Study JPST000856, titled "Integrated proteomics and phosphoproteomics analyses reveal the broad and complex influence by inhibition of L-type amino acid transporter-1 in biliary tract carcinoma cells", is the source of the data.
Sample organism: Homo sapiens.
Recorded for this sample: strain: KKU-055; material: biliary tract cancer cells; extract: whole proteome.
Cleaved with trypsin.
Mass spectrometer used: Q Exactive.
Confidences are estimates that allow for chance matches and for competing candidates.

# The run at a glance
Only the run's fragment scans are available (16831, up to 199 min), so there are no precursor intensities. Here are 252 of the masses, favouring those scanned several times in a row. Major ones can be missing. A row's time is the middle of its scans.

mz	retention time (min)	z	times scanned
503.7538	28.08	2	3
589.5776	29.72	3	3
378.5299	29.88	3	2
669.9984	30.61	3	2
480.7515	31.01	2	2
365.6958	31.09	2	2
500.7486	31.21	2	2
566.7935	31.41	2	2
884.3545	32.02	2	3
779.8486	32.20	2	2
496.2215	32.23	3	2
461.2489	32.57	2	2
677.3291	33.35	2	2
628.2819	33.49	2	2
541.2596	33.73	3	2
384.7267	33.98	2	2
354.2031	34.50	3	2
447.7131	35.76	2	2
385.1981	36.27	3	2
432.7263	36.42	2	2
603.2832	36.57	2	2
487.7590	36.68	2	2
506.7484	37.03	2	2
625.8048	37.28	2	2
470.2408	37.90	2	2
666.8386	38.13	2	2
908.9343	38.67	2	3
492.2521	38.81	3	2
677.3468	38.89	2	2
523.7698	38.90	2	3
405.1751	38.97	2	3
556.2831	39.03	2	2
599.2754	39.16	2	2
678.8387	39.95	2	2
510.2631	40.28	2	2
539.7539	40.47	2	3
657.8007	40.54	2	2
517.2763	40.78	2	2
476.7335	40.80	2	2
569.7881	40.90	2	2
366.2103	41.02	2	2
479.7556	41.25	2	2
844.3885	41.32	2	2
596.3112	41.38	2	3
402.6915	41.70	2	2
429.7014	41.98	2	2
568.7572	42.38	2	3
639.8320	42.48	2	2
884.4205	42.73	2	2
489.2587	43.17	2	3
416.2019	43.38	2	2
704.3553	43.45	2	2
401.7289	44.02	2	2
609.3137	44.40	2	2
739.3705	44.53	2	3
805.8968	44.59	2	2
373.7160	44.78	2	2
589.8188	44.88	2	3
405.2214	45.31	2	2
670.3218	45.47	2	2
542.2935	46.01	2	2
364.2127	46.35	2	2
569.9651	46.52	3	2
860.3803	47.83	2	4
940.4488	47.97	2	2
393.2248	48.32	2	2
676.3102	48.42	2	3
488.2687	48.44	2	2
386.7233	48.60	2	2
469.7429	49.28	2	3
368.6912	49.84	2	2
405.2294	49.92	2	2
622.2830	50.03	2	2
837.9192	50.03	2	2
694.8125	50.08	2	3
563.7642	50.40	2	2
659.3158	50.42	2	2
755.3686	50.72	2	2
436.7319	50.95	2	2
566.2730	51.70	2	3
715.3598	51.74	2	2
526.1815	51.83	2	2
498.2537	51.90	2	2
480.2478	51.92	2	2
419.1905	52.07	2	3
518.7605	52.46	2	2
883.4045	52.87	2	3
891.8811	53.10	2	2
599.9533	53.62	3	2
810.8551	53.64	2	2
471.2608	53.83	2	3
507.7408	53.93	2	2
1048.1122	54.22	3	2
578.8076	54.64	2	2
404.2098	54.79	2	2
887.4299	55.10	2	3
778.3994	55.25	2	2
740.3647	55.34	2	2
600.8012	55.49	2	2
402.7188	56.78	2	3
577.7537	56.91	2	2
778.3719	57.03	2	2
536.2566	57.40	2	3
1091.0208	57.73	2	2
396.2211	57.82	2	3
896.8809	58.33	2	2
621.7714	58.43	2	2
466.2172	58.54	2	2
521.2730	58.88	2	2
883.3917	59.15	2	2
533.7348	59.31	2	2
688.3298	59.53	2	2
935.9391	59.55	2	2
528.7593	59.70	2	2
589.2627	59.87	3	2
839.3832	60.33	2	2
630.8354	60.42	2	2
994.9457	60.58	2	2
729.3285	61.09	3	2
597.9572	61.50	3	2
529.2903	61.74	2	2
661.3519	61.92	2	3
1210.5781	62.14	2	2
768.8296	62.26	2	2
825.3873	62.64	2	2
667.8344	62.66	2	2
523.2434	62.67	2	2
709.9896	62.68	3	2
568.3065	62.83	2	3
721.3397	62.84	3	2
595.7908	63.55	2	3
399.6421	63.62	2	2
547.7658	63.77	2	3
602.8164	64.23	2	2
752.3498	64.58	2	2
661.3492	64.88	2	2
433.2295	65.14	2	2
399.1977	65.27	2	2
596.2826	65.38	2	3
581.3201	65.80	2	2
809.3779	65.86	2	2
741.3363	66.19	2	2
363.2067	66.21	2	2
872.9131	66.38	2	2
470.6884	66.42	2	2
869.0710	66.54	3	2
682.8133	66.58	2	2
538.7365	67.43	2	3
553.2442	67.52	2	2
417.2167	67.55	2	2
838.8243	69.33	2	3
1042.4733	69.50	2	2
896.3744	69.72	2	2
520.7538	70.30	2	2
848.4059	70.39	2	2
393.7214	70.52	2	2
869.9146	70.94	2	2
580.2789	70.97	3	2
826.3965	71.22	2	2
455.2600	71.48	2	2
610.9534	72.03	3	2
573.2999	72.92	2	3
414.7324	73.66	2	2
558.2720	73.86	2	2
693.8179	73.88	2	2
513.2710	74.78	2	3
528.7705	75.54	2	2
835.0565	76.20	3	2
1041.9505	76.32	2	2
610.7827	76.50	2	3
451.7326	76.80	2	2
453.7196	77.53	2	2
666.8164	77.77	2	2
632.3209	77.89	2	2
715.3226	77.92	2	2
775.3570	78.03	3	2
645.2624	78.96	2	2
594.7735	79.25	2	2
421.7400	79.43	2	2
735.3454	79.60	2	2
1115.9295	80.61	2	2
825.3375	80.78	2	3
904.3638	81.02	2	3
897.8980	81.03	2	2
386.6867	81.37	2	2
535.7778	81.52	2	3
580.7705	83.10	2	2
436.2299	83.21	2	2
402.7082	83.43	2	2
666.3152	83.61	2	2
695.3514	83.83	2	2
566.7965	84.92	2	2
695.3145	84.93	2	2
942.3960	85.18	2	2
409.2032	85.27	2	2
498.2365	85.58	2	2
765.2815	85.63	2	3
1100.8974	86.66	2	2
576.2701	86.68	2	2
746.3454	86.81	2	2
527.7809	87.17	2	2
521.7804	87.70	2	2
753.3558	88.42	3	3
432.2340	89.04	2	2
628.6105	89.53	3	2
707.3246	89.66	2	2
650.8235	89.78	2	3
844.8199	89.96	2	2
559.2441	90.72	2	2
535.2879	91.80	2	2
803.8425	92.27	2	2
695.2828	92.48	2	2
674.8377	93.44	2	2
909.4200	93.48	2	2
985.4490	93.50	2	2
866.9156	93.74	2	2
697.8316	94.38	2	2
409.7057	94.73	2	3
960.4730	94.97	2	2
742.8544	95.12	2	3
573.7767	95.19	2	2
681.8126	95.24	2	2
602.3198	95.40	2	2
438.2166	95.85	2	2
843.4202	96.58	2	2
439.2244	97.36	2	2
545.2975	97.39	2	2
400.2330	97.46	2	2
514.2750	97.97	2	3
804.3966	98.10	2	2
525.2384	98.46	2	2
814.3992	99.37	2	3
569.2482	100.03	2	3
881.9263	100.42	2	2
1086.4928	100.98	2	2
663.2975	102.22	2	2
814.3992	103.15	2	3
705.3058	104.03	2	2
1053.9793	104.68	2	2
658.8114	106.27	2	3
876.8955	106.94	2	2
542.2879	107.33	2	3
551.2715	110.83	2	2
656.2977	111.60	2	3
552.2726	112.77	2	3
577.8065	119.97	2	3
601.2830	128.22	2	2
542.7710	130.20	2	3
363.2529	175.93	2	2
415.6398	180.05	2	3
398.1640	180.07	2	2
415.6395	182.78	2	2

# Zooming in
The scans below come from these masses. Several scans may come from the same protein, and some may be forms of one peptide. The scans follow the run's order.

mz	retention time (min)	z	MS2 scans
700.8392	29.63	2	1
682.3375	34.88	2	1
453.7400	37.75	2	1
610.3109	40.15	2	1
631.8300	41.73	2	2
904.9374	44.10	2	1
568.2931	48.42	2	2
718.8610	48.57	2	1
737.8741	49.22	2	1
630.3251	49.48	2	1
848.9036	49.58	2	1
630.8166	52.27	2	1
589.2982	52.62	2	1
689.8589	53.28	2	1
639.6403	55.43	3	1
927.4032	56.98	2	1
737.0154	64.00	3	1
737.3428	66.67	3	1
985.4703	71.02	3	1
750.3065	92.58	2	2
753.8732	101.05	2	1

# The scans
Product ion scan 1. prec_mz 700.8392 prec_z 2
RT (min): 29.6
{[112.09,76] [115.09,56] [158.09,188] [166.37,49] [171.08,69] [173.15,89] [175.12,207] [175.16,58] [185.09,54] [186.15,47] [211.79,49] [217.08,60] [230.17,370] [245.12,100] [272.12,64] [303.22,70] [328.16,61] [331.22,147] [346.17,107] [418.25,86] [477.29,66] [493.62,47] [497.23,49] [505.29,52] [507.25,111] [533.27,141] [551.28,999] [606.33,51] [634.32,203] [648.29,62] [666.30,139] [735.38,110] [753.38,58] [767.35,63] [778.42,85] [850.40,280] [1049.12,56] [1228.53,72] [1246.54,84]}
Fragment ions:
175.12 → y_1 +R
551.28 → y_5
666.30 → y_6 +N[+0.9840]
767.35 → y_7 +T
331.22 → b_1 +[+229.1629]-T
418.25 → b_2 +S
505.29 → b_3 +S
634.32 → b_4 +E
735.38 → b_5 +T
850.40 → b_6 +N[+0.9840]
158.09 → y_1-NH3
245.12 → y_2-NH3
346.17 → y_3-NH3
533.27 → y_5-H2O
648.29 → y_6-H2O
303.22 → a_1
477.29 → a_3
606.33 → a_4
217.08 → int. SE
112.09 → imm. R-NH3
230.17 → tag ion
Suggested sequence: [+229.1629]-TSSETN[+0.9840]STTSR, probability 99%
From: Biorientation of chromosomes in cell division protein 1-like 1 (BOD1L1, Q8NFC6)

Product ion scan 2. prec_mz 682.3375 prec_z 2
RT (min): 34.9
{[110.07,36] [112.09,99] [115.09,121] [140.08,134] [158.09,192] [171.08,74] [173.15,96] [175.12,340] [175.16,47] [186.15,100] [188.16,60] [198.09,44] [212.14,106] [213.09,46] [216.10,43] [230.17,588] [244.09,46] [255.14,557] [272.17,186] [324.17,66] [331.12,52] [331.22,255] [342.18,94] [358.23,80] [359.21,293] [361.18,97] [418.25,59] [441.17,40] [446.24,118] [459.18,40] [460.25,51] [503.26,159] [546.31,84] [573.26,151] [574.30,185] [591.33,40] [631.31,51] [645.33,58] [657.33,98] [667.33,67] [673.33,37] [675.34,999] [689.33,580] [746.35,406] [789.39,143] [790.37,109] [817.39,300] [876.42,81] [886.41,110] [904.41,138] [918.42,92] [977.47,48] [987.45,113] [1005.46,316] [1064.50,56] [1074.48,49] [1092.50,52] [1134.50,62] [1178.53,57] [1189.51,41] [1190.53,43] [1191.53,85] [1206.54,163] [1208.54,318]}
Fragment ions:
175.12 → y_1 +R
272.17 → y_2 +P
460.25 → y_4 +TS
675.34 → y_7 +GAS
790.37 → y_8 +D
918.42 → y_10 +GA
359.21 → b_1 +[+229.1629]-E
446.24 → b_2 +S
503.26 → b_3 +G
574.30 → b_4 +A
689.33 → b_5 +D
746.35 → b_6 +G
817.39 → b_7 +A
904.41 → b_8 +S
1005.46 → b_9 +T
1092.50 → b_10 +S
158.09 → y_1-NH3
255.14 → y_2-NH3
342.18 → y_3-NH3
657.33 → y_7-H2O
886.41 → b_8-H2O
987.45 → b_9-H2O
1074.48 → b_10-H2O
331.22 → a_1
418.25 → a_2
546.31 → a_4
789.39 → a_7
876.42 → a_8
977.47 → a_9
1064.50 → a_10
673.33 → p-H2O++
198.09 → int. SGA-H2O
216.10 → int. SGA
244.09 → int. GAD
331.12 → int. SGAD
112.09 → imm. R-NH3
230.17 → tag ion
Suggested sequence: [+229.1629]-ESGADGASTSPR, probability 99%
From: Transcriptional adapter 3 (TADA3, O75528)

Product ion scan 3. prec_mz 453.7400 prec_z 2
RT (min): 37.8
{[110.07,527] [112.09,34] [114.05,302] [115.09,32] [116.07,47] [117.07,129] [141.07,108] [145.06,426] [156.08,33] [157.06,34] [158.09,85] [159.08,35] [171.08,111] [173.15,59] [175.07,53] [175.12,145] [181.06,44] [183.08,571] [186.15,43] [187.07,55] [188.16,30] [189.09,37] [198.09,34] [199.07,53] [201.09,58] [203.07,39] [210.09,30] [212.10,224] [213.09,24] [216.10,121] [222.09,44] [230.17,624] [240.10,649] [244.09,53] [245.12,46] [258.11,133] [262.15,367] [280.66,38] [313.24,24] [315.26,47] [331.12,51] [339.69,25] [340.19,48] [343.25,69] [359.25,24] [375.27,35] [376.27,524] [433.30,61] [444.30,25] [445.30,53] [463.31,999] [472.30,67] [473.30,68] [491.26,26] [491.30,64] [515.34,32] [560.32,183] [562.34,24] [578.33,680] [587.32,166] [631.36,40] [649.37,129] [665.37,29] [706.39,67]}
Fragment ions:
376.27 → y_1 +K[+229.1629]
463.31 → y_2 +S
578.33 → y_3 +D
649.37 → y_4 +A
706.39 → y_5 +G
114.05 → b_1 +[+42.0106]-A
201.09 → b_2 +S
258.11 → b_3 +G
359.25 → y_1-NH3
445.30 → y_2-H2O
560.32 → y_3-H2O
631.36 → y_4-H2O
183.08 → b_2-H2O
240.10 → b_3-H2O
117.07 → int. SG-CO
145.06 → int. SG
159.08 → int. AD-CO
175.07 → int. DS-CO
187.07 → int. AD
198.09 → int. SGA-H2O
203.07 → int. DS
216.10 → int. SGA
244.09 → int. GAD
331.12 → int. SGAD
230.17 → tag ion
Suggested sequence: [+42.0106]-ASGADSK[+229.1629], probability 99%
From: Transitional endoplasmic reticulum ATPase (VCP, P55072) (or a close relative)

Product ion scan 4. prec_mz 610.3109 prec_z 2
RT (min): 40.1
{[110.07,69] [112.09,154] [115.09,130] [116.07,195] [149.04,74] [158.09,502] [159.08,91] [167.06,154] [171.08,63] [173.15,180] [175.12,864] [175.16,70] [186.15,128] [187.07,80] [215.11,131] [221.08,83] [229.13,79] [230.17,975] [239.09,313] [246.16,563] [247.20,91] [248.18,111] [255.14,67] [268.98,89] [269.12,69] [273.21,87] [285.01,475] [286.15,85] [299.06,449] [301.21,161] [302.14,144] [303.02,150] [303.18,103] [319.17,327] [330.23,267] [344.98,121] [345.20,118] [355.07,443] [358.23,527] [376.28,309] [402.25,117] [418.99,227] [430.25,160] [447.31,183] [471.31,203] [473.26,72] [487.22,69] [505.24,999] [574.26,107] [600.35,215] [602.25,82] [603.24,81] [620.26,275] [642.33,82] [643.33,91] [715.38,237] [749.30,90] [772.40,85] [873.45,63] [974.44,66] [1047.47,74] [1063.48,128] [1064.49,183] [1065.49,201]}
Fragment ions:
175.12 → y_1 +R
319.17 → y_3 +SG
505.24 → y_5 +GE
620.26 → y_6 +N[+0.9840]
749.30 → y_7 +E
358.23 → b_1 +[+229.1629]-Q
471.31 → b_2 +I
600.35 → b_3 +E
715.38 → b_4 +N[+0.9840]
772.40 → b_5 +G
158.09 → y_1-NH3
215.11 → y_2-NH3
302.14 → y_3-NH3
487.22 → y_5-H2O
602.25 → y_6-H2O
603.24 → y_6-NH3
330.23 → a_1
112.09 → imm. R-NH3
230.17 → tag ion
Suggested sequence: [+229.1629]-QIEN[+0.9840]GESGR, probability 99%
From: Ubiquitin carboxyl-terminal hydrolase 11 (USP11, P51784)

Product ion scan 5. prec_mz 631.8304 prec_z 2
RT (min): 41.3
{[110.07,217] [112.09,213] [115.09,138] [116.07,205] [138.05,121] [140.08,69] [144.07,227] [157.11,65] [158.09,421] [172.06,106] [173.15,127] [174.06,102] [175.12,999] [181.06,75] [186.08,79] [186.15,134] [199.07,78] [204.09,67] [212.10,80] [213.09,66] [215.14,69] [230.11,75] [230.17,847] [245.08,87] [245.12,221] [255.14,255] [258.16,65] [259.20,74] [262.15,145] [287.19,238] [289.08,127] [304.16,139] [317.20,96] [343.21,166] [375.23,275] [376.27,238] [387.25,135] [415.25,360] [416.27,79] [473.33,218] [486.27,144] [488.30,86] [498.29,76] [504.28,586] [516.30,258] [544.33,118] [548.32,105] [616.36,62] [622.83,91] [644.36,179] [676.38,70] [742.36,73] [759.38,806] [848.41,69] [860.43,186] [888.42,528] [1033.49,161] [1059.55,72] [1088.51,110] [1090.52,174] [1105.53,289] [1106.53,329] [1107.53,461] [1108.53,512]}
Fragment ions:
175.12 → y_1 +R
262.15 → y_2 +S
375.23 → y_3 +I
504.28 → y_4 +E
848.41 → y_7 +TQD
287.19 → b_1 +[+229.1629]-G
415.25 → b_2 +Q
516.30 → b_3 +T
644.36 → b_4 +Q
759.38 → b_5 +D
888.42 → b_6 +E
157.11 → y_1-H2O
158.09 → y_1-NH3
245.12 → y_2-NH3
486.27 → y_4-H2O
498.29 → b_3-H2O
742.36 → b_5-NH3
259.20 → a_1
387.25 → a_2
488.30 → a_3
616.36 → a_4
860.43 → a_6
622.83 → p-H2O++
212.10 → int. QT-H2O
230.11 → int. QT
245.08 → int. DE
112.09 → imm. R-NH3
230.17 → tag ion
Suggested sequence: [+229.1629]-GQTQDEISR, probability 99%
From: KH homology domain-containing protein 4 (KHDC4, Q7Z7F0)

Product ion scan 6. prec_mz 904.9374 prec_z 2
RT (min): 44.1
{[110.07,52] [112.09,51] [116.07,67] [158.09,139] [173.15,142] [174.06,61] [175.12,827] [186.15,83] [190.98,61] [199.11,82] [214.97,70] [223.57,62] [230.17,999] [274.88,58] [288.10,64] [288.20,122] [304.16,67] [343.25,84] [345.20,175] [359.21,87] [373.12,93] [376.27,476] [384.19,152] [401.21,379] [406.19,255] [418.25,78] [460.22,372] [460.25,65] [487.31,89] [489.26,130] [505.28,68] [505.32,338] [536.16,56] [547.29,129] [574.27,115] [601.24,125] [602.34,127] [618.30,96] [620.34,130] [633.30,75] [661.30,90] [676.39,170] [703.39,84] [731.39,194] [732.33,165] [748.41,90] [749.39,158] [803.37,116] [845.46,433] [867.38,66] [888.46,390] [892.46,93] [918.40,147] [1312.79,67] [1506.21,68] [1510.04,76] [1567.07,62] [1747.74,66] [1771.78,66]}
Fragment ions:
376.27 → y_1 +K[+229.1629]
505.32 → y_2 +E
620.34 → y_3 +N[+0.9840]
892.46 → y_6 +NSA
618.30 → y_10++
345.20 → b_1 +[+229.1629]-D
460.22 → b_2 +D
574.27 → b_3 +N
661.30 → b_4 +S
732.33 → b_5 +A
803.37 → b_6 +A
487.31 → y_2-H2O
633.30 → a_4
230.17 → tag ion
Suggested sequence: [+229.1629]-DDNSAANNSAN[+0.9840]EK[+229.1629], probability 75%; [+229.1629]-DDNSAAN[+0.9840]NSANEK[+229.1629], probability 20%
From: Eukaryotic translation initiation factor 4 gamma 2 (EIF4G2, P78344)

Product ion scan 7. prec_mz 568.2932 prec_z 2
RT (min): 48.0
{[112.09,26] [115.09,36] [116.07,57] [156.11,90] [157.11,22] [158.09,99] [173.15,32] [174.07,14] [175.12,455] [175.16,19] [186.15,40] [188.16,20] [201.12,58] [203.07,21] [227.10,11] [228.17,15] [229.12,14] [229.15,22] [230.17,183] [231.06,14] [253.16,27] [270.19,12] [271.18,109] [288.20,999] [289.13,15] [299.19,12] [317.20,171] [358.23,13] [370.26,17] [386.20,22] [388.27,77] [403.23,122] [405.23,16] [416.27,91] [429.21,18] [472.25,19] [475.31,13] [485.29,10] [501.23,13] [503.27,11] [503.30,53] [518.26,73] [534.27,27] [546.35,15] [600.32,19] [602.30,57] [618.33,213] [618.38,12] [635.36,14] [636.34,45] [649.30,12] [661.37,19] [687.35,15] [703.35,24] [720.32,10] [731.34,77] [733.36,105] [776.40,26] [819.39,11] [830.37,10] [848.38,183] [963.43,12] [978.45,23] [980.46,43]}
Fragment ions:
175.12 → y_1 +R
288.20 → y_2 +I
403.23 → y_3 +D
518.26 → y_4 +N[+0.9840]
720.32 → y_6 +SD
819.39 → y_7 +V
317.20 → b_1 +[+229.1629]-S
416.27 → b_2 +V
503.30 → b_3 +S
618.33 → b_4 +D
733.36 → b_5 +N[+0.9840]
848.38 → b_6 +D
157.11 → y_1-H2O
158.09 → y_1-NH3
270.19 → y_2-H2O
271.18 → y_2-NH3
386.20 → y_3-NH3
501.23 → y_4-NH3
485.29 → b_3-H2O
600.32 → b_4-H2O
830.37 → b_6-H2O
388.27 → a_2
475.31 → a_3
201.12 → int. DI-CO
203.07 → int. SD
229.12 → int. DI
231.06 → int. DN[+0.9840]
112.09 → imm. R-NH3
230.17 → tag ion
Suggested sequence: [+229.1629]-SVSDN[+0.9840]DIR, probability 99%
From: Transitional endoplasmic reticulum ATPase (VCP, P55072)

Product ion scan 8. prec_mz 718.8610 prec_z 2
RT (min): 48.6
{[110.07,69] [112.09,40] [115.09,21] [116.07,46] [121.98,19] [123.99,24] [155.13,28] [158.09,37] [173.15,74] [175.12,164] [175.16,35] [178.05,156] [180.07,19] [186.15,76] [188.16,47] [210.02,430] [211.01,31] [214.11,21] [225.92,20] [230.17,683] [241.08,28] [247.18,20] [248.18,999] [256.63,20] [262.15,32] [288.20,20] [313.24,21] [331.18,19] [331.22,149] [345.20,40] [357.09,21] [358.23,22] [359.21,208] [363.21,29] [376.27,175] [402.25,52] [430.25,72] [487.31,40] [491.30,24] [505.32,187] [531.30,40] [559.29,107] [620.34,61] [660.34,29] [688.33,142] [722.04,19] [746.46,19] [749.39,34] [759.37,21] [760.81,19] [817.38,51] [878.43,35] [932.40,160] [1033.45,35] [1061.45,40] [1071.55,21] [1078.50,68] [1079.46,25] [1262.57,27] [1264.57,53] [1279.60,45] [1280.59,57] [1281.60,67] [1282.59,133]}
Fragment ions:
376.27 → y_1 +K[+229.1629]
505.32 → y_2 +E
620.34 → y_3 +D
749.39 → y_4 +E
878.43 → y_5 +E
1078.50 → y_7 +AE
359.21 → b_1 +[+229.1629]-E
430.25 → b_2 +A
559.29 → b_3 +E
688.33 → b_4 +E
817.38 → b_5 +E
932.40 → b_6 +D
1061.45 → b_7 +E
487.31 → y_2-H2O
331.22 → a_1
402.25 → a_2
531.30 → a_3
660.34 → a_4
1033.45 → a_7
230.17 → tag ion
Suggested sequence: [+229.1629]-EAEEEDEK[+229.1629], probability 99%
From: Kinetochore protein NDC80 homolog (NDC80, O14777)

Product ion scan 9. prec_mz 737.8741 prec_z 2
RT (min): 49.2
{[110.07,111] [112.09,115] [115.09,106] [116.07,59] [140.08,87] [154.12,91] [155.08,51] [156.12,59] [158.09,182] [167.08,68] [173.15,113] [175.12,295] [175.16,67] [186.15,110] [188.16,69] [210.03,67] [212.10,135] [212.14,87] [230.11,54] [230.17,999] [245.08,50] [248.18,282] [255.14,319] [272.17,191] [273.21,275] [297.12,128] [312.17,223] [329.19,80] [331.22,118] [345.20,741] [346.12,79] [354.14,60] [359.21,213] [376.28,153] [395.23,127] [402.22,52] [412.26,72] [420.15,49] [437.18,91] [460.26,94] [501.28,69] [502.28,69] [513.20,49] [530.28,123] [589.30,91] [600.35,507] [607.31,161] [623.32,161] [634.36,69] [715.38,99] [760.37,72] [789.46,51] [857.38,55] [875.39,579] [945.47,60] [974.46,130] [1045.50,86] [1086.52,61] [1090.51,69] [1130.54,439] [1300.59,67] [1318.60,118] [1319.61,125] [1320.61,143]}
Fragment ions:
175.12 → y_1 +R
272.17 → y_2 +P
329.19 → y_3 +G
501.28 → y_5 +AT
600.35 → y_6 +V
715.38 → y_7 +D
945.47 → y_9 +TE
1130.54 → y_11 +GQ
345.20 → b_1 +[+229.1629]-N[+0.9840]
402.22 → b_2 +G
530.28 → b_3 +Q
760.37 → b_5 +TE
875.39 → b_6 +D
974.46 → b_7 +V
1045.50 → b_8 +A
158.09 → y_1-NH3
255.14 → y_2-NH3
312.17 → y_3-NH3
857.38 → b_6-H2O
502.28 → a_3
155.08 → int. GP
212.10 → int. QT-H2O
230.11 → int. QT
245.08 → int. ED
346.12 → int. TED
112.09 → imm. R-NH3
230.17 → tag ion
Suggested sequence: [+229.1629]-N[+0.9840]GQTEDVATGPR, probability 90%
From: Biorientation of chromosomes in cell division protein 1-like 1 (BOD1L1, Q8NFC6)

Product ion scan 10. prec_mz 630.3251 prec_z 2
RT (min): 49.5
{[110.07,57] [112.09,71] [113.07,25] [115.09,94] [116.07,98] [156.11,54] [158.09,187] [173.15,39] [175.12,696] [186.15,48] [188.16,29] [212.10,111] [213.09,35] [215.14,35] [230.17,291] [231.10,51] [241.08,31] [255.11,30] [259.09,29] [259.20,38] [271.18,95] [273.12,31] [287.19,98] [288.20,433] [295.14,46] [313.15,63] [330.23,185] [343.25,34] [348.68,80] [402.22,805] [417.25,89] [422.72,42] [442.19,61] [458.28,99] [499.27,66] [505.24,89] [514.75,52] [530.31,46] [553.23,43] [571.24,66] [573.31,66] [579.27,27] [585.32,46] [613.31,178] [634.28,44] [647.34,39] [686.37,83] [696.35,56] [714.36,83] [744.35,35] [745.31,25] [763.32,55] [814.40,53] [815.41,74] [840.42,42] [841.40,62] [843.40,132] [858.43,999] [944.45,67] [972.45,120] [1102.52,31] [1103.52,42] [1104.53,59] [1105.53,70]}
Fragment ions:
175.12 → y_1 +R
288.20 → y_2 +I
417.25 → y_3 +E
647.34 → y_5 +TE
858.43 → y_7 +PN
287.19 → b_1 +[+229.1629]-G
402.22 → b_2 +D
499.27 → b_3 +P
613.31 → b_4 +N
714.36 → b_5 +T
843.40 → b_6 +E
972.45 → b_7 +E
158.09 → y_1-NH3
271.18 → y_2-NH3
744.35 → y_6-NH3
840.42 → y_7-H2O
841.40 → y_7-NH3
696.35 → b_5-H2O
259.20 → a_1
585.32 → a_4
686.37 → a_5
815.41 → a_6
944.45 → a_7
212.10 → int. PN
213.09 → int. DP
231.10 → int. TE
241.08 → int. EE-H2O
259.09 → int. EE
295.14 → int. PNT-H2O
313.15 → int. PNT
442.19 → int. PNTE
571.24 → int. PNTEE
112.09 → imm. R-NH3
230.17 → tag ion
Suggested sequence: [+229.1629]-GDPNTEEIR, probability 99%
From: Alpha-taxilin (TXLNA, P40222)

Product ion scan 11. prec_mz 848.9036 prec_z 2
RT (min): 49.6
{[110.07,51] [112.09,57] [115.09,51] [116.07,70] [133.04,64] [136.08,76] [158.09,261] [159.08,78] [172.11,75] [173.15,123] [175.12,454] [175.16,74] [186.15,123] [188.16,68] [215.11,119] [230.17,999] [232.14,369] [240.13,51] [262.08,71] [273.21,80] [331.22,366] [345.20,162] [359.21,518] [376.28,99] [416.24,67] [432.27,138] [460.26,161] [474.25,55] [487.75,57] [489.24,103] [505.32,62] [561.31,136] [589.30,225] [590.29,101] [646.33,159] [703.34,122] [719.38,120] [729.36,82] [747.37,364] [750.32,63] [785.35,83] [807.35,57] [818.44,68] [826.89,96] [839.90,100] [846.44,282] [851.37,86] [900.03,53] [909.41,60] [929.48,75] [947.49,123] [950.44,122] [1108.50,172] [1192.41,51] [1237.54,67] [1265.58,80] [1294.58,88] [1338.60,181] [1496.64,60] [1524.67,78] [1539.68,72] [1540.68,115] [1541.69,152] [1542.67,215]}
Fragment ions:
175.12 → y_1 +R
232.14 → y_2 +G
489.24 → y_5 +GAE
590.29 → y_6 +T
750.32 → y_7 +C[+57.0215]
851.37 → y_8 +T
950.44 → y_9 +V
1108.50 → y_11 +GT
1237.54 → y_12 +E
1338.60 → y_13 +T
359.21 → b_1 +[+229.1629]-E
460.26 → b_2 +T
589.30 → b_3 +E
646.33 → b_4 +G
747.37 → b_5 +T
846.44 → b_6 +V
947.49 → b_7 +T
1265.58 → b_10 +C[+57.0215]TG
158.09 → y_1-NH3
215.11 → y_2-NH3
729.36 → b_5-H2O
929.48 → b_7-H2O
331.22 → a_1
432.27 → a_2
561.31 → a_3
719.38 → a_5
818.44 → a_6
839.90 → p-H2O++
159.08 → int. GT
262.08 → int. TC[+57.0215]
112.09 → imm. R-NH3
133.04 → imm. C(cam)
230.17 → tag ion
Suggested sequence: [+229.1629]-ETEGTVTC[+57.0215]TGAEGR, probability 99%
From: Biorientation of chromosomes in cell division protein 1-like 1 (BOD1L1, Q8NFC6)

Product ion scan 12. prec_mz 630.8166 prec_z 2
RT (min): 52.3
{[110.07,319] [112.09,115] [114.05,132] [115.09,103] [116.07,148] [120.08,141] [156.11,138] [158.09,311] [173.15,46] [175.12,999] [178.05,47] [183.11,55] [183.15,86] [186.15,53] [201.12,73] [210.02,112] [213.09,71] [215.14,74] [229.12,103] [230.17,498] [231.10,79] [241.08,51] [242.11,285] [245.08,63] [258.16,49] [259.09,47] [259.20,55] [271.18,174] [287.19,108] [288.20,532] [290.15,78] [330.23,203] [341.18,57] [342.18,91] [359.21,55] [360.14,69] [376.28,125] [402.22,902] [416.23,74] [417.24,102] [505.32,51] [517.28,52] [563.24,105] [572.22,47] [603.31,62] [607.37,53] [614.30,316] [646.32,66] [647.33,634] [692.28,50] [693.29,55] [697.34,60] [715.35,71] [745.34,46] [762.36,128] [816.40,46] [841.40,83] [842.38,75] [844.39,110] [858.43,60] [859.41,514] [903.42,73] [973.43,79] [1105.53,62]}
Against scan 10, the neutral mass is about 0.98 Da heavier. Shared peaks include that scan's b_1, b_2, y_1, y_2, y_3 and y_5. Moved by the same mass: that scan's b_4 to 614.30, b_5 to 715.35, b_6 to 844.39, b_7 to 973.43, y_7 to 859.41.
Fragment ions:
175.12 → y_1 +R
288.20 → y_2 +I
417.24 → y_3 +E
647.33 → y_5 +TE
762.36 → y_6 +N[+0.9840]
859.41 → y_7 +P
287.19 → b_1 +[+229.1629]-G
402.22 → b_2 +D
614.30 → b_4 +PN[+0.9840]
715.35 → b_5 +T
844.39 → b_6 +E
973.43 → b_7 +E
158.09 → y_1-NH3
271.18 → y_2-NH3
745.34 → y_6-NH3
841.40 → y_7-H2O
842.38 → y_7-NH3
697.34 → b_5-H2O
259.20 → a_1
816.40 → a_6
213.09 → int. DP
231.10 → int. TE
241.08 → int. EE-H2O
259.09 → int. EE
360.14 → int. TEE
572.22 → int. PN[+0.9840]TEE
112.09 → imm. R-NH3
230.17 → tag ion
Suggested sequence: [+229.1629]-GDPN[+0.9840]TEEIR, probability 99%
From: Alpha-taxilin (TXLNA, P40222)

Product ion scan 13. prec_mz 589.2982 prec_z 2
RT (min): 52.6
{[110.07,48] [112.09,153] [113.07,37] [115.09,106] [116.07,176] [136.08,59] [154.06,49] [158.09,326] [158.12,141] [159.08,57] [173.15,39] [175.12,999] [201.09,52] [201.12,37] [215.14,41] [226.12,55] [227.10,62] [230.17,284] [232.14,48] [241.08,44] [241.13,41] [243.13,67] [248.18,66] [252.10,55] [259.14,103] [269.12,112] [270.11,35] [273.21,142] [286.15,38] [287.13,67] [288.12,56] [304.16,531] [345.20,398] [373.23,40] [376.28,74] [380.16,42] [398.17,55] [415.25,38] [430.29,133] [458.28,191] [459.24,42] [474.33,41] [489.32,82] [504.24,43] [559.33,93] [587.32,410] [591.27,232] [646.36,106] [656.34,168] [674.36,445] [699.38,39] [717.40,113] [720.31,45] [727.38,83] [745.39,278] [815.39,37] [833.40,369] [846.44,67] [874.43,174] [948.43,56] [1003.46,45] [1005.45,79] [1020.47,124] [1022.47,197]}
Fragment ions:
175.12 → y_1 +R
304.16 → y_2 +E
504.24 → y_4 +AE
591.27 → y_5 +S
720.31 → y_6 +E
833.40 → y_7 +L
345.20 → b_1 +[+229.1629]-D
458.28 → b_2 +L
587.32 → b_3 +E
674.36 → b_4 +S
745.39 → b_5 +A
874.43 → b_6 +E
158.09 → y_1-NH3
286.15 → y_2-H2O
287.13 → y_2-NH3
815.39 → y_7-H2O
656.34 → b_4-H2O
727.38 → b_5-H2O
430.29 → a_2
559.33 → a_3
646.36 → a_4
717.40 → a_5
846.44 → a_6
159.08 → int. SA
201.09 → int. AE
215.14 → int. LE-CO
243.13 → int. LE
270.11 → int. ESA-H2O
288.12 → int. ESA
112.09 → imm. R-NH3
230.17 → tag ion
Suggested sequence: [+229.1629]-DLESAEER, probability 99%
From: 26S proteasome non-ATPase regulatory subunit 3 (PSMD3, O43242)

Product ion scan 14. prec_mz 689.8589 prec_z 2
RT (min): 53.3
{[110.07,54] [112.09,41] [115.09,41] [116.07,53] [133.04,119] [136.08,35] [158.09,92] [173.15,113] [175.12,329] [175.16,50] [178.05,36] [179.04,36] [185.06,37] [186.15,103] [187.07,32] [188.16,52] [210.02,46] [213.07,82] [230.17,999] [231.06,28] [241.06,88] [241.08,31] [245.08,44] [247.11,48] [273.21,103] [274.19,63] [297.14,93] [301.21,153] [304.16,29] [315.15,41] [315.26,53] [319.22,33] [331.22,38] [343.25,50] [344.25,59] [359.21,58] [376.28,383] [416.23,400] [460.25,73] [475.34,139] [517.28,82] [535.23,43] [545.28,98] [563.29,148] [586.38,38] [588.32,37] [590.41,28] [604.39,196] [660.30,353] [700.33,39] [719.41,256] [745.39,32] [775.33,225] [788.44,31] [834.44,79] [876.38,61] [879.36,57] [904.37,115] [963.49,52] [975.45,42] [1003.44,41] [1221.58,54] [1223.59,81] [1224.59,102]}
Fragment ions:
376.28 → y_1 +K[+229.1629]
475.34 → y_2 +V
604.39 → y_3 +E
719.41 → y_4 +D
834.44 → y_5 +N[+0.9840]
301.21 → b_1 +[+229.1629]-A
416.23 → b_2 +D
545.28 → b_3 +E
660.30 → b_4 +N[+0.9840]
775.33 → b_5 +D
904.37 → b_6 +E
1003.44 → b_7 +V
586.38 → y_3-H2O
273.21 → a_1
517.28 → a_3
876.38 → a_6
975.45 → a_7
231.06 → int. N[+0.9840]D
245.08 → int. DE
230.17 → tag ion
Suggested sequence: [+229.1629]-ADEN[+0.9840]DEVK[+229.1629], probability 99%
From: Golgin subfamily A member 2 (GOLGA2, Q08379)

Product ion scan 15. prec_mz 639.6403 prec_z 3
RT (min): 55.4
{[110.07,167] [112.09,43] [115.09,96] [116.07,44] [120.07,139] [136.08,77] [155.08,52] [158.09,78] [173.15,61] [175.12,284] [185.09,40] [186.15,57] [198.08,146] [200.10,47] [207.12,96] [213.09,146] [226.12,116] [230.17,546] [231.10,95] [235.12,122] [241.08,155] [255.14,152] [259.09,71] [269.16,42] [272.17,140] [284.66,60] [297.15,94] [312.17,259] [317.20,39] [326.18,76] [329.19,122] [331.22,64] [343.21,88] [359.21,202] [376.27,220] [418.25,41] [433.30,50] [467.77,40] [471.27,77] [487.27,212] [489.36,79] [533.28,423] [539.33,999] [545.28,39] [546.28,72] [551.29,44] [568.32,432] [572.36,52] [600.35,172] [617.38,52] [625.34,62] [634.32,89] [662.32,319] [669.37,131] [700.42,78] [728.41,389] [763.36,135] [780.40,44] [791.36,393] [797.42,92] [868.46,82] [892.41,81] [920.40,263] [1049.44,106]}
Fragment ions:
175.12 → y_1 +R
272.17 → y_2 +P
343.21 → y_3 +A
471.27 → y_4 +Q
568.32 → y_5 +P
284.66 → y_5++
669.37 → y_6 +T
797.42 → y_7 +Q
868.46 → y_8 +A
317.20 → b_1 +[+229.1629]-S
418.25 → b_2 +T
533.28 → b_3 +D
662.32 → b_4 +E
791.36 → b_5 +E
920.40 → b_6 +E
1049.44 → b_7 +E
158.09 → y_1-NH3
255.14 → y_2-NH3
326.18 → y_3-NH3
551.29 → y_5-NH3
780.40 → y_7-NH3
634.32 → a_4
763.36 → a_5
892.41 → a_6
297.15 → int. PQA
112.09 → imm. R-NH3
230.17 → tag ion
Suggested sequence: [+229.1629]-STDEEEEAQTPQAPR, probability 99%
From: REST corepressor 3 (RCOR3, Q9P2K3)

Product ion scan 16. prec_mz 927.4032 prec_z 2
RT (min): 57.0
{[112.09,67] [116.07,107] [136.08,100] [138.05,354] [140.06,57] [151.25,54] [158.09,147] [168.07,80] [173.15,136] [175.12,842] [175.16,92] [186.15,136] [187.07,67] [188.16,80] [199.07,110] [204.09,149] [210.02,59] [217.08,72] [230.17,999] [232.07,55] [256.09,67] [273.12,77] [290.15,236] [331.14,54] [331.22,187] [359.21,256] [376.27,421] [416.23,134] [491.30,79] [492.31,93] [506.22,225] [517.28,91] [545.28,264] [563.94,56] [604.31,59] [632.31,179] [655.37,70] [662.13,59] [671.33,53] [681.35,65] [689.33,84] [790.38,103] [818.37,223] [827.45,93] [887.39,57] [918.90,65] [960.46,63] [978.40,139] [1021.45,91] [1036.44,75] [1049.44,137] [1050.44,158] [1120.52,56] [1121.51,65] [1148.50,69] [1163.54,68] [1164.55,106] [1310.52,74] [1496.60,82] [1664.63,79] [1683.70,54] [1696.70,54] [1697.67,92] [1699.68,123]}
Fragment ions:
175.12 → y_1 +R
290.15 → y_2 +D
506.22 → y_4 +SE
1036.44 → y_9
359.21 → b_1 +[+229.1629]-E
416.23 → b_2 +G
545.28 → b_3 +E
632.31 → b_4 +S
689.33 → b_5 +G
818.37 → b_6 +E
978.40 → b_7 +C[+57.0215]
1049.44 → b_8 +A
1148.50 → b_9 +V
158.09 → y_1-NH3
273.12 → y_2-NH3
331.22 → a_1
517.28 → a_3
604.31 → a_4
790.38 → a_6
1021.45 → a_8
1120.52 → a_9
918.90 → p-NH3++
187.07 → int. GE
199.07 → int. ES-H2O
217.08 → int. ES
232.07 → int. C[+57.0215]A
331.14 → int. C[+57.0215]AV
112.09 → imm. R-NH3
230.17 → tag ion
1050.44 → b_8 isotope
Suggested sequence: [+229.1629]-EGESGEC[+57.0215]AVAESEDR, probability 99%
From: Biorientation of chromosomes in cell division protein 1-like 1 (BOD1L1, Q8NFC6)

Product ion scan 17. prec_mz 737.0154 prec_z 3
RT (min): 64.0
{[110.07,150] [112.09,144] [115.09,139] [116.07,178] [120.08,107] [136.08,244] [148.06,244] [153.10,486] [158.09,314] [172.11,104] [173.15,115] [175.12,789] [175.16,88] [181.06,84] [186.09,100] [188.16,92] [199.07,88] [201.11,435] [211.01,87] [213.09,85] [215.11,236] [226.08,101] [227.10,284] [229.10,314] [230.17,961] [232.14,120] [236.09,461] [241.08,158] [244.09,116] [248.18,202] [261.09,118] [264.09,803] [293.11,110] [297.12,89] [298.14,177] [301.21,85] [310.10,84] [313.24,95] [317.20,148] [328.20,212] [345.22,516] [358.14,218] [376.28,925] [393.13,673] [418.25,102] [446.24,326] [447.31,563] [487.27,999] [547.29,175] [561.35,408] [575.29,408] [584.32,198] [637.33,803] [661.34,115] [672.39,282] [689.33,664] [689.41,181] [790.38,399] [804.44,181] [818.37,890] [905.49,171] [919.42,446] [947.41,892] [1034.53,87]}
Fragment ions:
376.28 → y_1 +K[+229.1629]
447.31 → y_2 +A
561.35 → y_3 +N
689.41 → y_4 +Q
804.44 → y_5 +D
905.49 → y_6 +T
1034.53 → y_7 +E
317.20 → b_1 +[+229.1629]-S
446.24 → b_2 +E
575.29 → b_3 +E
689.33 → b_4 +N
818.37 → b_5 +E
947.41 → b_6 +E
672.39 → y_4-NH3
418.25 → a_2
547.29 → a_3
661.34 → a_4
790.38 → a_5
919.42 → a_6
358.14 → int. EPM
230.17 → tag ion
Suggested sequence: [+229.1629]-SEENEEPMETDQNAK[+229.1629], probability 99%
From: Heat shock 70 kDa protein 4 (HSPA4, P34932)

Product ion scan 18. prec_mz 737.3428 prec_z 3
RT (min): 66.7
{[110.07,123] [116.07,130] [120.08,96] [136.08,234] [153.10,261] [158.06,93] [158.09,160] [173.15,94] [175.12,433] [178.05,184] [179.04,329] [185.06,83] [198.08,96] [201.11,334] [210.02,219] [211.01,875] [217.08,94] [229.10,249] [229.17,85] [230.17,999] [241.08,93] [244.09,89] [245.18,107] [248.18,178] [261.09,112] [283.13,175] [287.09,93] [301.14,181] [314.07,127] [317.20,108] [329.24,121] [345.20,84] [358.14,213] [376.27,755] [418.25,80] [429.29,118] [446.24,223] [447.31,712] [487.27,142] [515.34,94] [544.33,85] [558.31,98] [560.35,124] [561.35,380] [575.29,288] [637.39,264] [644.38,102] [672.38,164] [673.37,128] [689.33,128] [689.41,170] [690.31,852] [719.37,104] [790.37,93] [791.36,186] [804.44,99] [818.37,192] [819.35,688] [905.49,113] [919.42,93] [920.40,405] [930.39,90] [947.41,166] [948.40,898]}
Compared with scan 17, this peptide measures about 0.98 Da heavier. Recurring here: scan 17's b_2, b_3, y_1, y_2, y_3, y_4, y_5 and y_6. Moved by the same mass: that scan's b_4 to 690.31, b_5 to 819.35, b_6 to 948.40.
Fragment ions:
376.27 → y_1 +K[+229.1629]
447.31 → y_2 +A
561.35 → y_3 +N
689.41 → y_4 +Q
804.44 → y_5 +D
905.49 → y_6 +T
818.37 → y_12++
947.41 → y_14++ +EE
317.20 → b_1 +[+229.1629]-S
446.24 → b_2 +E
575.29 → b_3 +E
690.31 → b_4 +N[+0.9840]
819.35 → b_5 +E
948.40 → b_6 +E
544.33 → y_3-NH3
672.38 → y_4-NH3
930.39 → b_6-H2O
418.25 → a_2
791.36 → a_5
920.40 → a_6
201.11 → int. PM-CO
217.08 → int. TD
229.10 → int. PM
244.09 → int. DQ
261.09 → int. ME
358.14 → int. EPM
230.17 → tag ion
Suggested sequence: [+229.1629]-SEEN[+0.9840]EEPMETDQNAK[+229.1629], probability 98%
From: Heat shock 70 kDa protein 4 (HSPA4, P34932)

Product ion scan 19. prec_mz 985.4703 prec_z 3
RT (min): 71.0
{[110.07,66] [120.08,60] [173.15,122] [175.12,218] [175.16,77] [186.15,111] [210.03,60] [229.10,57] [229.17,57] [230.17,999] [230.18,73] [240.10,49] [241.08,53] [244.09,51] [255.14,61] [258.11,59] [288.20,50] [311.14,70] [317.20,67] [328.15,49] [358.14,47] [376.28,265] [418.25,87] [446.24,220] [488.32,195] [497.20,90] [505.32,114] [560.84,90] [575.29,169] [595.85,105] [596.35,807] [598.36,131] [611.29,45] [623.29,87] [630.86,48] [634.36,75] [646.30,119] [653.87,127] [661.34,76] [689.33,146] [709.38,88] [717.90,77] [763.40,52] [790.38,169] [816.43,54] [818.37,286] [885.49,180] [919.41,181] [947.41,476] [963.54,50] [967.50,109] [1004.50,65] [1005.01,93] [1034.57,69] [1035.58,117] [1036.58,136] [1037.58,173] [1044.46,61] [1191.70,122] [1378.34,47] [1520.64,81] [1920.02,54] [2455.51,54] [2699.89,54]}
Against scan 18, this peptide measures about 744.38 Da heavier. Recurring here: scan 18's b_1, b_2, b_3 and y_1. Moved by the same mass: scan 18's y_2 to 1191.70 (y_6 here).
Fragment ions:
376.28 → y_1 +K[+229.1629]
505.32 → y_2 +E
634.36 → y_3 +E
763.40 → y_4 +E
560.84 → y_5++ +K[+229.1629]
1191.70 → y_6 +A
596.35 → y_6++
653.87 → y_7++ +N[+0.9840]
717.90 → y_8++ +Q
1004.50 → y_13++
317.20 → b_1 +[+229.1629]-S
446.24 → b_2 +E
575.29 → b_3 +E
689.33 → b_4 +N
818.37 → b_5 +E
947.41 → b_6 +E
1044.46 → b_7 +P
1520.64 → b_11
709.38 → y_8-NH3++
418.25 → a_2
661.34 → a_4
790.38 → a_5
919.41 → a_6
229.10 → int. PM
244.09 → int. EN
358.14 → int. EPM
230.17 → tag ion
1005.01 → y_13++ isotope
Suggested sequence: [+229.1629]-SEENEEPMETDQN[+0.9840]AK[+229.1629]EEEK[+229.1629], probability 95%
From: Heat shock 70 kDa protein 4 (HSPA4, P34932)

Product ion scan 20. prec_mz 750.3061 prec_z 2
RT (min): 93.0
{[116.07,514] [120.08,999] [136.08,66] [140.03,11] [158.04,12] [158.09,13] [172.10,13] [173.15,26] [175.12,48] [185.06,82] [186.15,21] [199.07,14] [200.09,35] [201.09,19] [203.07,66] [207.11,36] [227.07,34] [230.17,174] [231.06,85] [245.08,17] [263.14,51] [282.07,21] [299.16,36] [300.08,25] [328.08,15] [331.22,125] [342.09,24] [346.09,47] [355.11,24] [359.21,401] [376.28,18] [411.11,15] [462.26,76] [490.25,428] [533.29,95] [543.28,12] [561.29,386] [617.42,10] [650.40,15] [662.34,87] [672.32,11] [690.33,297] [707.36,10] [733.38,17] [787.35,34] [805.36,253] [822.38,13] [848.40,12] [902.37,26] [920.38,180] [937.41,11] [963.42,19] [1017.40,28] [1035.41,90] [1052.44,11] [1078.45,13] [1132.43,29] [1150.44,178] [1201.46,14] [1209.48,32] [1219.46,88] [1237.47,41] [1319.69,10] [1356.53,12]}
Fragment ions:
116.07 → y_1 +P
263.14 → y_2 +F
359.21 → b_1 +[+229.1629]-E
490.25 → b_2 +M
561.29 → b_3 +A
690.33 → b_4 +E
805.36 → b_5 +D
920.38 → b_6 +D
1035.41 → b_7 +D
1150.44 → b_8 +D
1237.47 → b_9 +S
543.28 → b_3-H2O
672.32 → b_4-H2O
787.35 → b_5-H2O
902.37 → b_6-H2O
1017.40 → b_7-H2O
1132.43 → b_8-H2O
1219.46 → b_9-H2O
331.22 → a_1
462.26 → a_2
533.29 → a_3
662.34 → a_4
1209.48 → a_9
185.06 → int. DS-H2O
201.09 → int. AE
203.07 → int. DS
227.07 → int. ED-H2O
231.06 → int. DD
245.08 → int. ED
346.09 → int. DDD
120.08 → imm. F
230.17 → tag ion
Suggested sequence: [+229.1629]-EMAEDDDDSFP, probability 99%
From: 26S proteasome non-ATPase regulatory subunit 3 (PSMD3, O43242)

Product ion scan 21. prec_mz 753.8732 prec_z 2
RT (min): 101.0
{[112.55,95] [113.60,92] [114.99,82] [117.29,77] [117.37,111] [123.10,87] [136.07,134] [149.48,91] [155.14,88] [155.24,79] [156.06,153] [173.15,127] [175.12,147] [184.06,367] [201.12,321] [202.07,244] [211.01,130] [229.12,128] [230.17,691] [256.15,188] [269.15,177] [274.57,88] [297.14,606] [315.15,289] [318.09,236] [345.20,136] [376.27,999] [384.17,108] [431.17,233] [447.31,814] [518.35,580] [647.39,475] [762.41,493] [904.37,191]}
Fragment ions: -
Suggested sequence: not identified

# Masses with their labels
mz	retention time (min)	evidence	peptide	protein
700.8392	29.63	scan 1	[+229.1629]-TSSETN[+0.9840]STTSR	BOD1L1
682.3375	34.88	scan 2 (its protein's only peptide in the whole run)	[+229.1629]-ESGADGASTSPR	TADA3 (rests on one peptide)
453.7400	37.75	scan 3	[+42.0106]-ASGADSK[+229.1629]	VCP (or a close relative)
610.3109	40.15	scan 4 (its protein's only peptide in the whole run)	[+229.1629]-QIEN[+0.9840]GESGR	USP11 (rests on one peptide)
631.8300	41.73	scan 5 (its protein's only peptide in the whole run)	[+229.1629]-GQTQDEISR	KHDC4 (rests on one peptide)
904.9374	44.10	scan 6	[+229.1629]-DDNSAANNSAN[+0.9840]EK[+229.1629] (site uncertain)	EIF4G2
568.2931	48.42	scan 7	[+229.1629]-SVSDN[+0.9840]DIR	VCP
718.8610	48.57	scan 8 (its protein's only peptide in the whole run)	[+229.1629]-EAEEEDEK[+229.1629]	NDC80 (rests on one peptide)
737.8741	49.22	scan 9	[+229.1629]-N[+0.9840]GQTEDVATGPR	BOD1L1
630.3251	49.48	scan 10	[+229.1629]-GDPNTEEIR	TXLNA
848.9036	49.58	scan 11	[+229.1629]-ETEGTVTC[+57.0215]TGAEGR	BOD1L1
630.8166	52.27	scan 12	[+229.1629]-GDPN[+0.9840]TEEIR	TXLNA
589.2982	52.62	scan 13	[+229.1629]-DLESAEER	PSMD3
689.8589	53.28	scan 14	[+229.1629]-ADEN[+0.9840]DEVK[+229.1629]	GOLGA2
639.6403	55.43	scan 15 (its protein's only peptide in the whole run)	[+229.1629]-STDEEEEAQTPQAPR	RCOR3 (rests on one peptide)
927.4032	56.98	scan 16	[+229.1629]-EGESGEC[+57.0215]AVAESEDR	BOD1L1
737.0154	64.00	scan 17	[+229.1629]-SEENEEPMETDQNAK[+229.1629]	HSPA4
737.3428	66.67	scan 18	[+229.1629]-SEEN[+0.9840]EEPMETDQNAK[+229.1629]	HSPA4
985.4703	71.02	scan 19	[+229.1629]-SEENEEPMETDQN[+0.9840]AK[+229.1629]EEEK[+229.1629]	HSPA4
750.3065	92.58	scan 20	[+229.1629]-EMAEDDDDSFP	PSMD3
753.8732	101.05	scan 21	unknown	-

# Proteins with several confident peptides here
- Scans 1, 9, 11 and 16: 4 peptides of Biorientation of chromosomes in cell division protein 1-like 1 (BOD1L1, Q8NFC6). These scans cover residues 1499-1510, 1612-1626, 1722-1735 and 2824-2834 of its 3051 residues.
- Scans 3 and 7: 2 peptides of Transitional endoplasmic reticulum ATPase (VCP, P55072). These scans cover residues 2-8 and 746-753 of its 806 residues. 1 of the peptides could also come from a close relative.
- Scans 13 and 20: 2 peptides of 26S proteasome non-ATPase regulatory subunit 3 (PSMD3, O43242). These scans cover residues 504-511 and 524-534 of its 534 residues.
- Scans 17, 18 and 19: 2 peptides of Heat shock 70 kDa protein 4 (HSPA4, P34932). These scans cover residues 503-521 of its 840 residues.